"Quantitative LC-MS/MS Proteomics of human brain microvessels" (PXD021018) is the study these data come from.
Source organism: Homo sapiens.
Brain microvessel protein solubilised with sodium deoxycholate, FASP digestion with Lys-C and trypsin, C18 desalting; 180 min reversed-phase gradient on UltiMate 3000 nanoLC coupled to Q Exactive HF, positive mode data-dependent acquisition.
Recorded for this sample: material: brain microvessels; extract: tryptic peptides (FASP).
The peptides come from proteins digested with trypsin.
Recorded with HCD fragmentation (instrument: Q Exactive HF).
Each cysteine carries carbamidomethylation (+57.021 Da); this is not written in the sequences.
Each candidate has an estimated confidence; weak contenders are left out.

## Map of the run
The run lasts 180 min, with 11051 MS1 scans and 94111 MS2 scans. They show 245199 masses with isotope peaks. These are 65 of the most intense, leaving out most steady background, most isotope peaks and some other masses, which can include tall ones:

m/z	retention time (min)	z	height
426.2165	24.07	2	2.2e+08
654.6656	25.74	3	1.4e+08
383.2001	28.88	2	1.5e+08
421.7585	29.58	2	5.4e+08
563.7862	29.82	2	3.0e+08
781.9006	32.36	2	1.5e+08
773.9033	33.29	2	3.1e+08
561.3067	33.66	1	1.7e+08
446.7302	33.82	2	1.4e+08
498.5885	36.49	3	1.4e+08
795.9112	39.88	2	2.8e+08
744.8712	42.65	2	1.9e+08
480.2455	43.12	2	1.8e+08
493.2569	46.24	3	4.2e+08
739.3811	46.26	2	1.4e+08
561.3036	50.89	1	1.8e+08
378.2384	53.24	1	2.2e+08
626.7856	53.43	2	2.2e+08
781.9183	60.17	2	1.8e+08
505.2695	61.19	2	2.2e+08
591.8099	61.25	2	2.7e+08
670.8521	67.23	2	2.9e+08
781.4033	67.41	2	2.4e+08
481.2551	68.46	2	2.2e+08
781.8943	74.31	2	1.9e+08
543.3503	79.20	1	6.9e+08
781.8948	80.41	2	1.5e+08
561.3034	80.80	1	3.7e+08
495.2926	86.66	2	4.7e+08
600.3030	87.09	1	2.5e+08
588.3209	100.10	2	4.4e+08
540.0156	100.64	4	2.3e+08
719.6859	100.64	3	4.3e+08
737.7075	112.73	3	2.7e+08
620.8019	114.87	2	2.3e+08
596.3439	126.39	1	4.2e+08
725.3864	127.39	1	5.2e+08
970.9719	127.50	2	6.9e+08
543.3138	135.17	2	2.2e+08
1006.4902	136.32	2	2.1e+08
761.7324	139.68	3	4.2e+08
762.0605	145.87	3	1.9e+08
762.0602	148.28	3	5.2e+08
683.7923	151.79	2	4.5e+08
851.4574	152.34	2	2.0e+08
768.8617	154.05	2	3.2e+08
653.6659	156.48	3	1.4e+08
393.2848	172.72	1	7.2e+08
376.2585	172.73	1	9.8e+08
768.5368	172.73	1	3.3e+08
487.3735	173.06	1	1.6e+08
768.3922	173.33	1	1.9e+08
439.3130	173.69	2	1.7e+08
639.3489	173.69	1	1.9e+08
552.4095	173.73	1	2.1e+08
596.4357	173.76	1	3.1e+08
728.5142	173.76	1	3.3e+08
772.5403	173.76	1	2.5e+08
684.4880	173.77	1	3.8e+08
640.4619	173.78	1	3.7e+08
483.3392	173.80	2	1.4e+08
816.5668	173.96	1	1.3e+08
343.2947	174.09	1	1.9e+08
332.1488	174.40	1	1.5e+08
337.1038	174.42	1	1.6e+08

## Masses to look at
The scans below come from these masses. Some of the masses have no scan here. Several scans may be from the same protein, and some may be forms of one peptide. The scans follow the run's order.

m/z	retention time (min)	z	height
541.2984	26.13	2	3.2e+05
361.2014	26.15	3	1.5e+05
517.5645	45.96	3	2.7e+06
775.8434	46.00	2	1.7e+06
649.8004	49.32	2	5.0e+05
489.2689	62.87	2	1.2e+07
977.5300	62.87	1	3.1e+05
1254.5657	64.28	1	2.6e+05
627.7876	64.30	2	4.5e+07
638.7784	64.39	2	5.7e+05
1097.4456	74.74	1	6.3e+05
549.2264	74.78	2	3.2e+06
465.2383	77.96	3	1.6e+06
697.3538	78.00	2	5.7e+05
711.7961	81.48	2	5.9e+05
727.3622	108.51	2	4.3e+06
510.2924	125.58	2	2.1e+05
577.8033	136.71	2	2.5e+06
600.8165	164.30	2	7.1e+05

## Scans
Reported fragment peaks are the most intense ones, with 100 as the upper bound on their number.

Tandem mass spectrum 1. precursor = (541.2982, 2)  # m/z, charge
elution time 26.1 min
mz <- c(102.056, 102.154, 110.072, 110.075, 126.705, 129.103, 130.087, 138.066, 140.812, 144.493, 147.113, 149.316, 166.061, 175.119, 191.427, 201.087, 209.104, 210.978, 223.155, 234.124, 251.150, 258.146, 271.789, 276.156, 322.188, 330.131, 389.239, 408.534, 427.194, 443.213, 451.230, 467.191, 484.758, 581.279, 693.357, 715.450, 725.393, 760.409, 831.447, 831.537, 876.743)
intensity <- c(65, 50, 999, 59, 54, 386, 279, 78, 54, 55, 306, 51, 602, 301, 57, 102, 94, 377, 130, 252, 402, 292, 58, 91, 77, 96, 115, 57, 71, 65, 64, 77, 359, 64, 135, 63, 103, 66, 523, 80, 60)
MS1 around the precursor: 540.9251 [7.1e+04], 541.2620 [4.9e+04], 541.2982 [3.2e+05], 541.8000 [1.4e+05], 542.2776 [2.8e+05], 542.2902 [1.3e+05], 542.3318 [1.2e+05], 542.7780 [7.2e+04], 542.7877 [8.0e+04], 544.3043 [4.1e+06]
Candidate: IHAEEILEK
Conf.: almost certain, 99%
Fragment assignments: y1 (147.113) | y2 (276.156) | y3 (389.239) | y6 (760.409) | y7 (831.447) | y8(2+) (484.758) | b2 (251.150) | b3 (322.188) | b4 (451.230) | b6 (693.357) | y1-H2O (129.103) | y1-NH3 (130.087) | y2-H2O (258.146) | a2 (223.155) | int(AE) (201.087) | int(HA) (209.104) | int(AEE) (330.131) | int(AEEI) (443.213) | int(HAEE) (467.191) | imm. E (102.056) | imm. H (110.072)

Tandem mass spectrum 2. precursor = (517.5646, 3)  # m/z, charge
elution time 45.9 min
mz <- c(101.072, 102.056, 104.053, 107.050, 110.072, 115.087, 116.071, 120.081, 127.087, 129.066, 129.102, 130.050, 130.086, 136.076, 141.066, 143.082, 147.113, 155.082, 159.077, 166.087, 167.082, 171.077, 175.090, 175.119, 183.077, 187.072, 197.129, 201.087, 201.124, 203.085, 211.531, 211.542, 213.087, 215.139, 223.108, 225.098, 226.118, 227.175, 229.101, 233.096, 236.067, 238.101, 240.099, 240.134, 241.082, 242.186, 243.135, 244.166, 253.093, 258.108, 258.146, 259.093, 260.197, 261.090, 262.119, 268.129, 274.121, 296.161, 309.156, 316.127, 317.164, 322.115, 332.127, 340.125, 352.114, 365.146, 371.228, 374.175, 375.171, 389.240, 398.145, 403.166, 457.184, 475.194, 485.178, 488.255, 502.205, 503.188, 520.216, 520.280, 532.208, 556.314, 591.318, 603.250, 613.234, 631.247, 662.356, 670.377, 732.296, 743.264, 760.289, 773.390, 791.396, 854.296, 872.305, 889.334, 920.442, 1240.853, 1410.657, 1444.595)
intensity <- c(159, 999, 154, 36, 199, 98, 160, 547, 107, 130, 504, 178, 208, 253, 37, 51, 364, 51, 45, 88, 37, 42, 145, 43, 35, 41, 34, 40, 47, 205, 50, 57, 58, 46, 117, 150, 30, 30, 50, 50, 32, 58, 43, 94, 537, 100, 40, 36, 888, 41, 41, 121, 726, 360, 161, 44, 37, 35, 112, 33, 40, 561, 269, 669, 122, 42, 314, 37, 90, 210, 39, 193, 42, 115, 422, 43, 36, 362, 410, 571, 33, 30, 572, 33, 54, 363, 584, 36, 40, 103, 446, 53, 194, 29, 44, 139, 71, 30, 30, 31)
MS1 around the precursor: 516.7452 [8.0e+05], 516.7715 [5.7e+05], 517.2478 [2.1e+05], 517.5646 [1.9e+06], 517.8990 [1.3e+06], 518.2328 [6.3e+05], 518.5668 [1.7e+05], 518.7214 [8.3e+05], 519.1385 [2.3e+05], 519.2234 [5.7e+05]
Candidate: DHSYQEEAAMELK
Conf.: almost certain, 99%
Fragment assignments: y1 (147.113) | y2 (260.197) | y3 (389.240) | y4 (520.280) | y5 (591.318) | y5(2+) (296.161) | y6 (662.356) | y7 (791.396) | y8 (920.442) | b2 (253.093) | b3 (340.125) | b4 (503.188) | b5 (631.247) | b5(2+) (316.127) | b6 (760.289) | b7 (889.334) | y1-H2O (129.102) | y1-NH3 (130.086) | y2-H2O (242.186) | y3-H2O (371.228) | y7-H2O (773.390) | b3-H2O (322.115) | b4-H2O (485.178) | b5-H2O (613.234) | b6-NH3 (743.264) | b7-NH3 (872.305) | a2 (225.098) | a4 (475.194) | a5 (603.250) | a6 (732.296) | int(AA-CO) (115.087) | int(AA) (143.082) | int(AM-CO) (175.090) | int(EA-H2O) (183.077) | int(EA) (201.087) | int(AM) (203.085) | int(EL-CO) (215.139) | int(ME-CO) (233.096) | int(QE-H2O) (240.099) | int(EE-H2O) (241.082) | int(EL) (243.135) | int(QE) (258.108) | int(EE) (259.093) | int(ME) (261.090) | int(AAM) (274.121) | int(AME) (332.127) | int(MEL) (374.175) | int(EAAM) (403.166) | imm. Q (101.072) | imm. E (102.056) | imm. M (104.053) | imm. H (110.072) | imm. Y (136.076)

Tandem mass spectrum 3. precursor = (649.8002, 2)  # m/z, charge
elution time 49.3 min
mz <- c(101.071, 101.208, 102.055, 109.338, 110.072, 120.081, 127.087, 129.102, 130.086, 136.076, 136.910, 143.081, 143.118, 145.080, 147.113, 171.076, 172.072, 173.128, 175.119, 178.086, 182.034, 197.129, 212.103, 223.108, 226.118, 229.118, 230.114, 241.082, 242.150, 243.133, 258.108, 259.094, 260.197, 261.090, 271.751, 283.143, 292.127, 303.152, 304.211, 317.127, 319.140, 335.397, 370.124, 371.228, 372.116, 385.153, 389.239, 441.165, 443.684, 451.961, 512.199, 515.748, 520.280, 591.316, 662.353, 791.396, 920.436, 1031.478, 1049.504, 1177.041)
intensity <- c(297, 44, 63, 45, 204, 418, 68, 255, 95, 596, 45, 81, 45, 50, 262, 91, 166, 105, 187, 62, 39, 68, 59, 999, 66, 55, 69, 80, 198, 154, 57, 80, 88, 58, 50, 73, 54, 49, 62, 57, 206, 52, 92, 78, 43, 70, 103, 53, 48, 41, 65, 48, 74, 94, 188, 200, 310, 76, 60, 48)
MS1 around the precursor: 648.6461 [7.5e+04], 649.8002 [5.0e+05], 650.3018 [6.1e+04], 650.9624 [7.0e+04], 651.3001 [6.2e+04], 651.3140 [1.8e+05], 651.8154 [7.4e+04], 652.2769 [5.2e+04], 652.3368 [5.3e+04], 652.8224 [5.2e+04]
Against scan 2, this peptide measures about 252.09 Da lighter. The peaks in common include that scan's y1, y2, y3, y4, y5, y6, y7 and y8.
Candidate: SYQEEAAMELK
Conf.: almost certain, 99%
Fragment assignments: y1 (147.113) | y2 (260.197) | y3 (389.239) | y4 (520.280) | y5 (591.316) | y6 (662.353) | y7 (791.396) | y8 (920.436) | y1-H2O (129.102) | y1-NH3 (130.086) | y3-H2O (371.228) | y9-NH3 (1031.478) | y9-H2O(2+) (515.748) | a2 (223.108) | int(AA) (143.081) | int(QE-CO) (230.114) | int(EE-H2O) (241.082) | int(EL) (243.133) | int(QE) (258.108) | int(EE) (259.094) | int(ME) (261.090) | int(YQ) (292.127) | imm. Q (101.071) | imm. E (102.055) | imm. Y (136.076)

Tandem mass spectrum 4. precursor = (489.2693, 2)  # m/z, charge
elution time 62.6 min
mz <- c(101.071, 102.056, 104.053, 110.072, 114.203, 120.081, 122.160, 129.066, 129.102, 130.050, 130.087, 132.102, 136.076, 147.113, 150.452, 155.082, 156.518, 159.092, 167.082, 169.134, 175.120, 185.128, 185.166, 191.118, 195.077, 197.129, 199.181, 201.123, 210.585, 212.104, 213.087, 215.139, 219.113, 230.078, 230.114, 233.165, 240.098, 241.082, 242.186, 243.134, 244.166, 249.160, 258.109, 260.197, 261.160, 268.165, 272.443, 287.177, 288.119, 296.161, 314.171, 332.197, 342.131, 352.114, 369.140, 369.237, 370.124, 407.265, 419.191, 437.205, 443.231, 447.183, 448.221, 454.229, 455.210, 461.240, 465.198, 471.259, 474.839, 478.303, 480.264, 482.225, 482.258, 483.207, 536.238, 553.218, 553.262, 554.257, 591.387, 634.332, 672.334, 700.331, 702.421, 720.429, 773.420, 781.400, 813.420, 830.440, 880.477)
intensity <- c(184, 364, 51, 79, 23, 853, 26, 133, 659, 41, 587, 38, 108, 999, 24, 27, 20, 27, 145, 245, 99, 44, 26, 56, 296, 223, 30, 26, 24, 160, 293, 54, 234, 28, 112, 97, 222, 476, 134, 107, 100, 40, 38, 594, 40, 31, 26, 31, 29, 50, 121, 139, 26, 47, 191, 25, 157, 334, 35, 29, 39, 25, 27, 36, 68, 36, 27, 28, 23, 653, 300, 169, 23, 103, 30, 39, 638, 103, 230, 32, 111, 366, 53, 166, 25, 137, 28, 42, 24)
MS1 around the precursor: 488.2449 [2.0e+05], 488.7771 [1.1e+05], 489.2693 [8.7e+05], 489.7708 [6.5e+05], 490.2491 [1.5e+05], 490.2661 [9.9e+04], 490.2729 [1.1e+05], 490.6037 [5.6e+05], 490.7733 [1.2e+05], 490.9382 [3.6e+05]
Candidate: QEEIAFLK
Conf.: almost certain, 99%
Fragment assignments: y1 (147.113) | y2 (260.197) | y3 (407.265) | y4 (478.303) | y5 (591.387) | y6 (720.429) | b2 (258.109) | y1-H2O (129.102) | y1-NH3 (130.087) | y2-H2O (242.186) | y6-H2O (702.421) | b2-H2O (240.098) | b2-NH3 (241.082) | b3-H2O (369.140) | b3-NH3 (370.124) | b4-H2O (482.225) | b4-NH3 (483.207) | b5-H2O (553.262) | b6-H2O (700.331) | b7-H2O (813.420) | a1 (101.071) | a2 (230.114) | parent-H2O(2+) (480.264) | int(IA) (185.128) | int(AF-CO) (191.118) | int(EI-CO) (215.139) | int(AF) (219.113) | int(FL-CO) (233.165) | int(EI) (243.134) | int(FL) (261.160) | int(EIA-H2O) (296.161) | int(EIA) (314.171) | int(IAF) (332.197) | int(EIAF) (461.240) | imm. E (102.056) | imm. F (120.081)

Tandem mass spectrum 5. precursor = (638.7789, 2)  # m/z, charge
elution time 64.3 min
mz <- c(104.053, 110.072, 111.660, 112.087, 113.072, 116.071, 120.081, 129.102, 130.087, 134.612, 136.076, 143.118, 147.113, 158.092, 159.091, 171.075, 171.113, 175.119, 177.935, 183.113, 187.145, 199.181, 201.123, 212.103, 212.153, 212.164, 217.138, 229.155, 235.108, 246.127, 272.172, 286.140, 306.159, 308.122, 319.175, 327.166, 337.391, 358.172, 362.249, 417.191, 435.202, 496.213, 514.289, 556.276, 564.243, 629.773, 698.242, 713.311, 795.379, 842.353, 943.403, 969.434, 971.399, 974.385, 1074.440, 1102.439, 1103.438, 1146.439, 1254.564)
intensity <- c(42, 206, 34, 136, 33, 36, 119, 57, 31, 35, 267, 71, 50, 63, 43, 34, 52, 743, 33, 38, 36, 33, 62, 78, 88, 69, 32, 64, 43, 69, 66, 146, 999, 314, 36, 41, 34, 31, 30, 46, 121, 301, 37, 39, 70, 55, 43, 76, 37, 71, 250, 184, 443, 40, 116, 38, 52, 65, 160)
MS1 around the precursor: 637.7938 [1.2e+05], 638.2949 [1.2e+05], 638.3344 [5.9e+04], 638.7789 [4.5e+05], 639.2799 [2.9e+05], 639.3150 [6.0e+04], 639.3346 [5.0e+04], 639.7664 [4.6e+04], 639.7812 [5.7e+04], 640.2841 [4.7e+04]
Candidate: LGDLYEEEMR, carrying a sodium ion in place of a proton (+21.982 Da) at an undetermined site
Conf.: highly likely, 90%
Fragment assignments: y1 (175.119) | y2 (306.159) | y3 (435.202) | y4 (564.243) | y7 (969.434) | b2 (171.113) | b3 (308.122) | b6 (713.311) | b7 (842.353) | b8 (971.399) | b9 (1102.439) | y1-NH3 (158.092) | y3-H2O (417.191) | y9-NH3 (1146.439) | a2 (143.118) | a8 (943.403) | a9 (1074.440) | parent-H2O(2+) (629.773) | imm. M (104.053) | imm. R-NH3 (112.087) | imm. Y (136.076)

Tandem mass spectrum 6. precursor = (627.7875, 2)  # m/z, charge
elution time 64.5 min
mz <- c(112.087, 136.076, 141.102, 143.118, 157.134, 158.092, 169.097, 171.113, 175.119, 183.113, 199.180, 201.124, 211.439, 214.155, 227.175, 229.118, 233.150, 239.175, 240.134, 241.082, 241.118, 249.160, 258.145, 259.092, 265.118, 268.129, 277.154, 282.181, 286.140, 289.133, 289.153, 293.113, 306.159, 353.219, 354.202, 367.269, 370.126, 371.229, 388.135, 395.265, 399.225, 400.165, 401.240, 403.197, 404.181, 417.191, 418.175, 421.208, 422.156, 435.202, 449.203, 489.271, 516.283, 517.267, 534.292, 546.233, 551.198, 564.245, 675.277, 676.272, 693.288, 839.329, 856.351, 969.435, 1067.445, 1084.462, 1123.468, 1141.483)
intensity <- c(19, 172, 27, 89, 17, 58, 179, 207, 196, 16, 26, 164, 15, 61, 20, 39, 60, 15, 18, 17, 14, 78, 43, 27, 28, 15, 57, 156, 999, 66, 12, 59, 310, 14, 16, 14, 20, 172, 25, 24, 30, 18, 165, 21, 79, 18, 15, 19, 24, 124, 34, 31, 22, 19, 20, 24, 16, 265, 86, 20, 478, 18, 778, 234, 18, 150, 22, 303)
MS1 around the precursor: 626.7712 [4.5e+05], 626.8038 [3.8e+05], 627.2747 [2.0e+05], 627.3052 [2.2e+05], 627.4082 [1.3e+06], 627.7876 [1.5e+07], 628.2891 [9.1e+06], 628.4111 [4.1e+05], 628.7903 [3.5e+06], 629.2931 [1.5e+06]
Against scan 5, the neutral mass is about 21.98 Da lighter. The peaks in common include scan 5's b2, y1, y2, y3, y4 and y7. Moved by the same mass: that scan's b3 to 286.140.
Candidate: LGDLYEEEMR
Conf.: almost certain, 99%
Fragment assignments: y1 (175.119) | y2 (306.159) | y3 (435.202) | y4 (564.245) | y5 (693.288) | y6 (856.351) | y7 (969.435) | y8 (1084.462) | y9 (1141.483) | b2 (171.113) | b3 (286.140) | b4 (399.225) | y1-NH3 (158.092) | y2-NH3 (289.133) | y3-H2O (417.191) | y3-NH3 (418.175) | y4-H2O (546.233) | y5-H2O (675.277) | y6-NH3 (839.329) | y8-NH3 (1067.445) | y9-H2O (1123.468) | b3-H2O (268.129) | a2 (143.118) | a3 (258.145) | a4 (371.229) | int(DL-CO) (201.124) | int(DL) (229.118) | int(EE-H2O) (241.082) | int(LY-CO) (249.160) | int(EE) (259.092) | int(YE-CO) (265.118) | int(LY) (277.154) | int(YE) (293.113) | int(EEE-H2O) (370.126) | int(EEE) (388.135) | int(YEE) (422.156) | int(GDLY) (449.203) | int(YEEE) (551.198) | imm. R-NH3 (112.087) | imm. Y (136.076)

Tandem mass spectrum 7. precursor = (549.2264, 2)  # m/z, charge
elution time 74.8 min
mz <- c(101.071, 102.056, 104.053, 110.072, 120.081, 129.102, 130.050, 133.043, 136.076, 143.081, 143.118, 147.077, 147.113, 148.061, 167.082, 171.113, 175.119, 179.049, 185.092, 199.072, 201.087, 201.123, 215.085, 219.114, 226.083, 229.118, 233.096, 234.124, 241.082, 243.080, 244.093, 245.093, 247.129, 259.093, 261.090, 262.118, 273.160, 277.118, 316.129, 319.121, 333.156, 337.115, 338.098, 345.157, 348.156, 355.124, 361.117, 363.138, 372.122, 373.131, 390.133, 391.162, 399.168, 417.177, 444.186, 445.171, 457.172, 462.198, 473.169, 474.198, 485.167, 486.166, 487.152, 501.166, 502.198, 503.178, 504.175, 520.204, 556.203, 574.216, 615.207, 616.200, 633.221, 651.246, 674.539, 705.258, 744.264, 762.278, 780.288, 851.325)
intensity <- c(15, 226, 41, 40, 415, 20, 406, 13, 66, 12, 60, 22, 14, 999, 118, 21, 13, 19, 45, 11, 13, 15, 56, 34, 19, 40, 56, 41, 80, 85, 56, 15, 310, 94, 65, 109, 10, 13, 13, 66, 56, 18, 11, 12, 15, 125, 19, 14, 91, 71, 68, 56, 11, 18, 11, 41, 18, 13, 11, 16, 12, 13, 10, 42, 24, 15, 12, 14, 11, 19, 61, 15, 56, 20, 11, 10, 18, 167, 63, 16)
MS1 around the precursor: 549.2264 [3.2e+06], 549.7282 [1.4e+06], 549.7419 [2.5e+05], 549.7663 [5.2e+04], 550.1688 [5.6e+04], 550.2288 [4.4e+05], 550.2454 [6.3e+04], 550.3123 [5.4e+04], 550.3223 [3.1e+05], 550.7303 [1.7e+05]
Candidate: EMEENFAVE
Conf.: almost certain, 98%
Fragment assignments: y1 (148.061) | y2 (247.129) | b2 (261.090) | b3 (390.133) | b5 (633.221) | b6 (780.288) | b7 (851.325) | y1-H2O (130.050) | y2-H2O (229.118) | b2-H2O (243.080) | b3-H2O (372.122) | b4-H2O (501.166) | b5-H2O (615.207) | b6-H2O (762.278) | a1 (102.056) | a2 (233.096) | int(AV-CO) (143.118) | int(AV) (171.113) | int(FA) (219.114) | int(EN-H2O) (226.083) | int(NF-CO) (234.124) | int(EE-H2O) (241.082) | int(EN) (244.093) | int(EE) (259.093) | int(NF) (262.118) | int(NFA) (333.156) | int(ENF) (391.162) | int(ENFA) (462.198) | int(MEEN) (504.175) | int(EENF) (520.204) | imm. M (104.053) | imm. F (120.081)

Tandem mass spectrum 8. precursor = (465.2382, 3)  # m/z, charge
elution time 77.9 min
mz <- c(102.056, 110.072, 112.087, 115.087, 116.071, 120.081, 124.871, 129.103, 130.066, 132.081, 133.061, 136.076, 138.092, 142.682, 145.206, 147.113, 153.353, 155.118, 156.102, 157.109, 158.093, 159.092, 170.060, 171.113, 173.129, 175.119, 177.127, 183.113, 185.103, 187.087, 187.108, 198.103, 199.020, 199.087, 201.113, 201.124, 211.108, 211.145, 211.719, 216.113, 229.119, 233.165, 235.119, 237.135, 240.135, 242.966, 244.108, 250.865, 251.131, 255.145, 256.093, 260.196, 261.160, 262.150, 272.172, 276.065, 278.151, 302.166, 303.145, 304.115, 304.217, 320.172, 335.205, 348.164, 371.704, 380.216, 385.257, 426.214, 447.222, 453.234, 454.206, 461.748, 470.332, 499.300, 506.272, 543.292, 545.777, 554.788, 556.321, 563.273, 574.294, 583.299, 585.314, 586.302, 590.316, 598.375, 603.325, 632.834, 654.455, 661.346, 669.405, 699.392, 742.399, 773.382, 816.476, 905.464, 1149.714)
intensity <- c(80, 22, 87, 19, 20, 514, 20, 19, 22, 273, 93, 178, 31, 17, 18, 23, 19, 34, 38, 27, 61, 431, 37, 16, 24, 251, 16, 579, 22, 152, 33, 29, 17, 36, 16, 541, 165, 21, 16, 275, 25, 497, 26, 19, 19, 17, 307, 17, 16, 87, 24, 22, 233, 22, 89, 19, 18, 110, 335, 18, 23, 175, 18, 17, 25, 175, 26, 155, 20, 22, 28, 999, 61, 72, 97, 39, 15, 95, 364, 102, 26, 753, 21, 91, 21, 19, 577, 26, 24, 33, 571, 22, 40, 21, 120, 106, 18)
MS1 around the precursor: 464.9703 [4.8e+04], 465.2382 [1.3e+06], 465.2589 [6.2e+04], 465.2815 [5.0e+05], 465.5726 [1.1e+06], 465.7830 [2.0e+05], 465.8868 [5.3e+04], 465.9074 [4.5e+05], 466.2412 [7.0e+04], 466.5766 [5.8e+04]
Candidate: EVGWYRPPFSR
Conf.: almost certain, 99%
Fragment assignments: y1 (175.119) | y2 (262.150) | y4 (506.272) | y5 (603.325) | y5(2+) (302.166) | y6(2+) (380.216) | y7(2+) (461.748) | y8(2+) (554.788) | y9(2+) (583.299) | y10(2+) (632.834) | b2 (229.119) | y1-H2O (157.109) | y1-NH3 (158.093) | y5-H2O (585.314) | y5-NH3 (586.302) | y6-NH3 (742.399) | y6-NH3(2+) (371.704) | y7-NH3 (905.464) | y7-NH3(2+) (453.234) | y8-H2O(2+) (545.777) | y9-H2O(2+) (574.294) | b2-H2O (211.108) | b4-H2O (454.206) | a1 (102.056) | a2 (201.124) | int(GW-CO) (216.113) | int(GW) (244.108) | int(YR) (320.172) | int(GWYR) (563.273) | imm. R-NH3 (112.087) | imm. F (120.081) | imm. Y (136.076) | imm. W (159.092)

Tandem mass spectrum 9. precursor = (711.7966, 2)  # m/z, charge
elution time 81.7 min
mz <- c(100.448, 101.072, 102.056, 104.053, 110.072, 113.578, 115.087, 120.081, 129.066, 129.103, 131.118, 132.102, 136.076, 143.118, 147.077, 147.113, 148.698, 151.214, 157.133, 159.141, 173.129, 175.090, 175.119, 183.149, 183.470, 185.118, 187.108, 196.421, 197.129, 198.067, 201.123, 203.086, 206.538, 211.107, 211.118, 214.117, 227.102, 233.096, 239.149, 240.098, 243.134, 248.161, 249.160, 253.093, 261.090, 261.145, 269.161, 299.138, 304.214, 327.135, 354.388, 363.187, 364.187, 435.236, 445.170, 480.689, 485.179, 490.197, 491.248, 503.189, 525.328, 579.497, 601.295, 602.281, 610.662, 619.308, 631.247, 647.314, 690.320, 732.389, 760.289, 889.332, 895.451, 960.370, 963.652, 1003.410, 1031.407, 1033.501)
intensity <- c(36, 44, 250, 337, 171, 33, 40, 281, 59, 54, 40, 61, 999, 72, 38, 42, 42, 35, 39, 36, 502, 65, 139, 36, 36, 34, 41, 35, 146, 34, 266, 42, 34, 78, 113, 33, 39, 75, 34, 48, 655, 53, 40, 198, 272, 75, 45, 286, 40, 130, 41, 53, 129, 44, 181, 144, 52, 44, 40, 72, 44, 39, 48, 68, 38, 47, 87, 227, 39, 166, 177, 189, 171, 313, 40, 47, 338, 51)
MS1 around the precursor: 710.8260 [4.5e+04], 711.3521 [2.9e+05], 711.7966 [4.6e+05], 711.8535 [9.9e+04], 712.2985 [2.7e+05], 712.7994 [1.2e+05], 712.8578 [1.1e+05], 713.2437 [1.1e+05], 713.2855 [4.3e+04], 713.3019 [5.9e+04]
Against scan 2, the neutral mass is about 128.09 Da lighter. Recurring here: that scan's b2, b4, b5, b6 and b7. Moved by the same mass: scan 2's y2 to 132.102 (y1 here), y3 to 261.145 (y2 here).
Candidate: DHSYQEEAAMEL
Conf.: almost certain, 99%
Fragment assignments: y1 (132.102) | y2 (261.145) | b2 (253.093) | b4 (503.189) | b5 (631.247) | b6 (760.289) | b7 (889.332) | b7(2+) (445.170) | b8 (960.370) | b8(2+) (480.689) | b9 (1031.407) | y2-H2O (243.134) | b4-H2O (485.179) | a9 (1003.410) | int(AM-CO) (175.090) | int(AM) (203.086) | int(ME-CO) (233.096) | int(ME) (261.090) | imm. Q (101.072) | imm. E (102.056) | imm. M (104.053) | imm. H (110.072) | imm. Y (136.076)

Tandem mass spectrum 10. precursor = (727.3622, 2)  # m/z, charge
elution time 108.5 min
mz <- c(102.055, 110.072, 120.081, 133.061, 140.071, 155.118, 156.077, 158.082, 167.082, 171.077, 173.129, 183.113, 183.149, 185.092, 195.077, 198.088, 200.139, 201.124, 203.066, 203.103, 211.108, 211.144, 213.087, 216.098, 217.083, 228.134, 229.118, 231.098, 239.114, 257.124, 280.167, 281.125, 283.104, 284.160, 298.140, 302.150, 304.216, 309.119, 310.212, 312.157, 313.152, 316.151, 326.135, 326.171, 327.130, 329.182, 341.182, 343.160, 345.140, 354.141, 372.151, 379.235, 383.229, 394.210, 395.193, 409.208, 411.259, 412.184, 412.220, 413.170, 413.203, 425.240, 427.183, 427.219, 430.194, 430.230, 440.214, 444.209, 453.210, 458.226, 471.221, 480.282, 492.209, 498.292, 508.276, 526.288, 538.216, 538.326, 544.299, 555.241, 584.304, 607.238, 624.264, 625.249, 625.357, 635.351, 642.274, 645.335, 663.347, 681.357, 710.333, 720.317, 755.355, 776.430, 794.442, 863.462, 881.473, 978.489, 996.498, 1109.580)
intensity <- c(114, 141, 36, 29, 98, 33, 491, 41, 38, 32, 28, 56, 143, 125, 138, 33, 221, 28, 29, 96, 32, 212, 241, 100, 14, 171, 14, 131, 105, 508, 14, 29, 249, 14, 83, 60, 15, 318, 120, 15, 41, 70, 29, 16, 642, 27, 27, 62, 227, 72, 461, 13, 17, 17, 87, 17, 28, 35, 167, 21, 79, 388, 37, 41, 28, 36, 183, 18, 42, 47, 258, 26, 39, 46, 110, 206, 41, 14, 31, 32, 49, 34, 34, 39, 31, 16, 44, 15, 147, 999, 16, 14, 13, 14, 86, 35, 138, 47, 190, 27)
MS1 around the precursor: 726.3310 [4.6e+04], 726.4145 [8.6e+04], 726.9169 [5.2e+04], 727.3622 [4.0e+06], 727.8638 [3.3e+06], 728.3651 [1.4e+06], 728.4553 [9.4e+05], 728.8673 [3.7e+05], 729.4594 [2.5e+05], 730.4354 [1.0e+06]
Candidate: ETNLDSLPLVDTH
Conf.: almost certain, 99%
Fragment assignments: y1 (156.077) | y2 (257.124) | y3 (372.151) | y4 (471.221) | y5 (584.304) | y6 (681.357) | y6(2+) (341.182) | y7 (794.442) | y8 (881.473) | y9 (996.498) | y10 (1109.580) | b2 (231.098) | b3 (345.140) | b4 (458.226) | y2-H2O (239.114) | y3-H2O (354.141) | y4-H2O (453.210) | y6-H2O (663.347) | y7-H2O (776.430) | y8-H2O (863.462) | y9-H2O (978.489) | b2-H2O (213.087) | b3-H2O (327.130) | b4-H2O (440.214) | b5-H2O (555.241) | b6-H2O (642.274) | b7-H2O (755.355) | a1 (102.055) | a2 (203.103) | a4 (430.230) | int(SL-CO) (173.129) | int(SL-H2O) (183.113) | int(LP-CO) (183.149) | int(TN-H2O) (198.088) | int(NL-CO) (200.139) | int(SL) (201.124) | int(DS) (203.066) | int(LP) (211.144) | int(TN) (216.098) | int(DT) (217.083) | int(NL) (228.134) | int(LD) (229.118) | int(LDS-H2O) (298.140) | int(PLV) (310.212) | int(LDS) (316.151) | int(TNL) (329.182) | int(NLD) (343.160) | int(SLPL) (411.259) | int(DSLP) (413.203) | int(PLVD) (425.240) | int(NLDS) (430.194) | int(TNLD) (444.209) | int(PLVDT) (526.288) | imm. H (110.072)

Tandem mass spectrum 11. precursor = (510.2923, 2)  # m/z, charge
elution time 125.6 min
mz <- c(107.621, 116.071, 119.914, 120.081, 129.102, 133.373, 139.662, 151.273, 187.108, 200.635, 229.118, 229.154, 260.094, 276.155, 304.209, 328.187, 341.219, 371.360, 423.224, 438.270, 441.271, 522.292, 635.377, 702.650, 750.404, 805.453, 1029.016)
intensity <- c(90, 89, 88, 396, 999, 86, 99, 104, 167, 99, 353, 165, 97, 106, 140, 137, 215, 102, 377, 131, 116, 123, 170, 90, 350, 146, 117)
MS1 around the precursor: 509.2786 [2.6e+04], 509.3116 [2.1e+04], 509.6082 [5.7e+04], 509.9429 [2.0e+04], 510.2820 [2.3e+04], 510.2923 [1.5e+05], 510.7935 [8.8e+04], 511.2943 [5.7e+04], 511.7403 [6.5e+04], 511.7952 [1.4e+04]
Candidate: GVIDLVFEK
Conf.: almost certain, 99%
Fragment assignments: y2 (276.155) | y3 (423.224) | y4 (522.292) | y5 (635.377) | y6 (750.404) | a2 (129.102) | int(ID) (229.118) | int(VID) (328.187) | int(VIDL) (441.271) | imm. F (120.081)

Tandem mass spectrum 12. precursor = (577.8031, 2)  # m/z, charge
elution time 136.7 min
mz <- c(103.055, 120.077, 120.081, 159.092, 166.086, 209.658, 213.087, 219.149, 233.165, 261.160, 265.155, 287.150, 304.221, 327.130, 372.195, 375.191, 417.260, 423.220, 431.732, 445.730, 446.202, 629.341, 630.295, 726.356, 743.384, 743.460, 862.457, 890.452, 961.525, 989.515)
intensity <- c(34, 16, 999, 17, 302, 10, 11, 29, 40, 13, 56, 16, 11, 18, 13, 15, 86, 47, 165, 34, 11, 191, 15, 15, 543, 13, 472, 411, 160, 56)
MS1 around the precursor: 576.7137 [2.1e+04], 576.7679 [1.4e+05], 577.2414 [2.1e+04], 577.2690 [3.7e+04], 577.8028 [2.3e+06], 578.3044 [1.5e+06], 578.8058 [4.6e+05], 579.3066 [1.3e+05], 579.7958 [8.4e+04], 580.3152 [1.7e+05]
Candidate: no peptide assigned

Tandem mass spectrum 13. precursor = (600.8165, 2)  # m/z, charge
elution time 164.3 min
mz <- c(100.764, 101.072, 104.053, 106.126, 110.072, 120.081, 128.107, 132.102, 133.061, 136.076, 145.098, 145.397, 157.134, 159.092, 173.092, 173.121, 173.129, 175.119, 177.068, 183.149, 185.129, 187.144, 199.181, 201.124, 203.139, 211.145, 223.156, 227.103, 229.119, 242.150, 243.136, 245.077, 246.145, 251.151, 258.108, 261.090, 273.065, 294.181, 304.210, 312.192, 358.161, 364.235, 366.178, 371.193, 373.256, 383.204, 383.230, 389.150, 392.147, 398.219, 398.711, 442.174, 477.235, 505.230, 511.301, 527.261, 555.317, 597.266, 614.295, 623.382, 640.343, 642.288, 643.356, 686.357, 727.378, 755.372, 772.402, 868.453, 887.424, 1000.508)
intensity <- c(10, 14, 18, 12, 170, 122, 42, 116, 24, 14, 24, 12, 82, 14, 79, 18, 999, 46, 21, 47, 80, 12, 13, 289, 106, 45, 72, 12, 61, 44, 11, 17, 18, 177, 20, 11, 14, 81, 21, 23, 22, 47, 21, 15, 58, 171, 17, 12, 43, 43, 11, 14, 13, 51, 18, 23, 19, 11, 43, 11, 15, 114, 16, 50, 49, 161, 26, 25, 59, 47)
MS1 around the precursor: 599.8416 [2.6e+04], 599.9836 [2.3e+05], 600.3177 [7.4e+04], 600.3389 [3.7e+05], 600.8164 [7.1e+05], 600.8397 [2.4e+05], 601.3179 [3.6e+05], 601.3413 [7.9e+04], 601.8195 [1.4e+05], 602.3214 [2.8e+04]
Candidate: SIIDEFLHIN
Conf.: almost certain, 99%
Fragment assignments: y1 (133.061) | y2 (246.145) | y3 (383.204) | y5 (643.356) | y6 (772.402) | y7 (887.424) | y8 (1000.508) | b2 (201.124) | y2-NH3 (229.119) | y3-NH3 (366.178) | y6-NH3 (755.372) | a2 (173.129) | int(LH-CO) (223.156) | int(DE) (245.077) | int(LH) (251.151) | int(IDE) (358.161) | int(LHI) (364.235) | int(DEF) (392.147) | int(FLH) (398.219) | int(IDEF) (505.230) | int(FLHI) (511.301) | int(EFLH) (527.261) | imm. H (110.072) | imm. F (120.081)

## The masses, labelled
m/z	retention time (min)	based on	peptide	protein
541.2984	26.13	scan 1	IHAEEILEK	EMP3
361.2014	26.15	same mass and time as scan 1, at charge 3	IHAEEILEK	EMP3
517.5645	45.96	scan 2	DHSYQEEAAMELK	MOG
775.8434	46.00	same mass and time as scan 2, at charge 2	DHSYQEEAAMELK	MOG
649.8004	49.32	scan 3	SYQEEAAMELK	MOG
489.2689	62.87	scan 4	QEEIAFLK	VIM (or a close relative)
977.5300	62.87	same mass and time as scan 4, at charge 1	QEEIAFLK	VIM (or a close relative)
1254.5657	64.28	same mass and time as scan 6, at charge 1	LGDLYEEEMR	VIM
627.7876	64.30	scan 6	LGDLYEEEMR	VIM
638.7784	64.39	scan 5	LGDLYEEEMR with a sodium ion in place of a proton (+21.982 Da) (unlocalised)	VIM
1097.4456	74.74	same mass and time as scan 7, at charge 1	EMEENFAVE	VIM
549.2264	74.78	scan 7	EMEENFAVE	VIM
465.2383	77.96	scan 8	EVGWYRPPFSR	MOG
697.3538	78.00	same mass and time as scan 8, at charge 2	EVGWYRPPFSR	MOG
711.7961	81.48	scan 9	DHSYQEEAAMEL	MOG
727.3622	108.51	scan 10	ETNLDSLPLVDTH	VIM
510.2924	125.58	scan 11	GVIDLVFEK	EIF4G3
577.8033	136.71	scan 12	not assigned	-
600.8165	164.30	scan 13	SIIDEFLHIN	EIF4G3

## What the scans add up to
- Scans 2, 3, 8 and 9: 4 peptides of Myelin-oligodendrocyte glycoprotein (MOG, Q16653). These scans cover residues 65-75 and 131-143 of its 247 residues.
- Scans 4, 5, 6, 7 and 10: 4 peptides of Vimentin (VIM, P08670). These scans cover residues 146-155, 228-235, 346-354 and 425-437 of its 466 residues. 1 of the peptides could also come from a close relative.
- Scans 11 and 13: 2 peptides of Eukaryotic translation initiation factor 4 gamma 3 (EIF4G3, O43432). These scans cover residues 790-798 and 1228-1237 of its 1585 residues.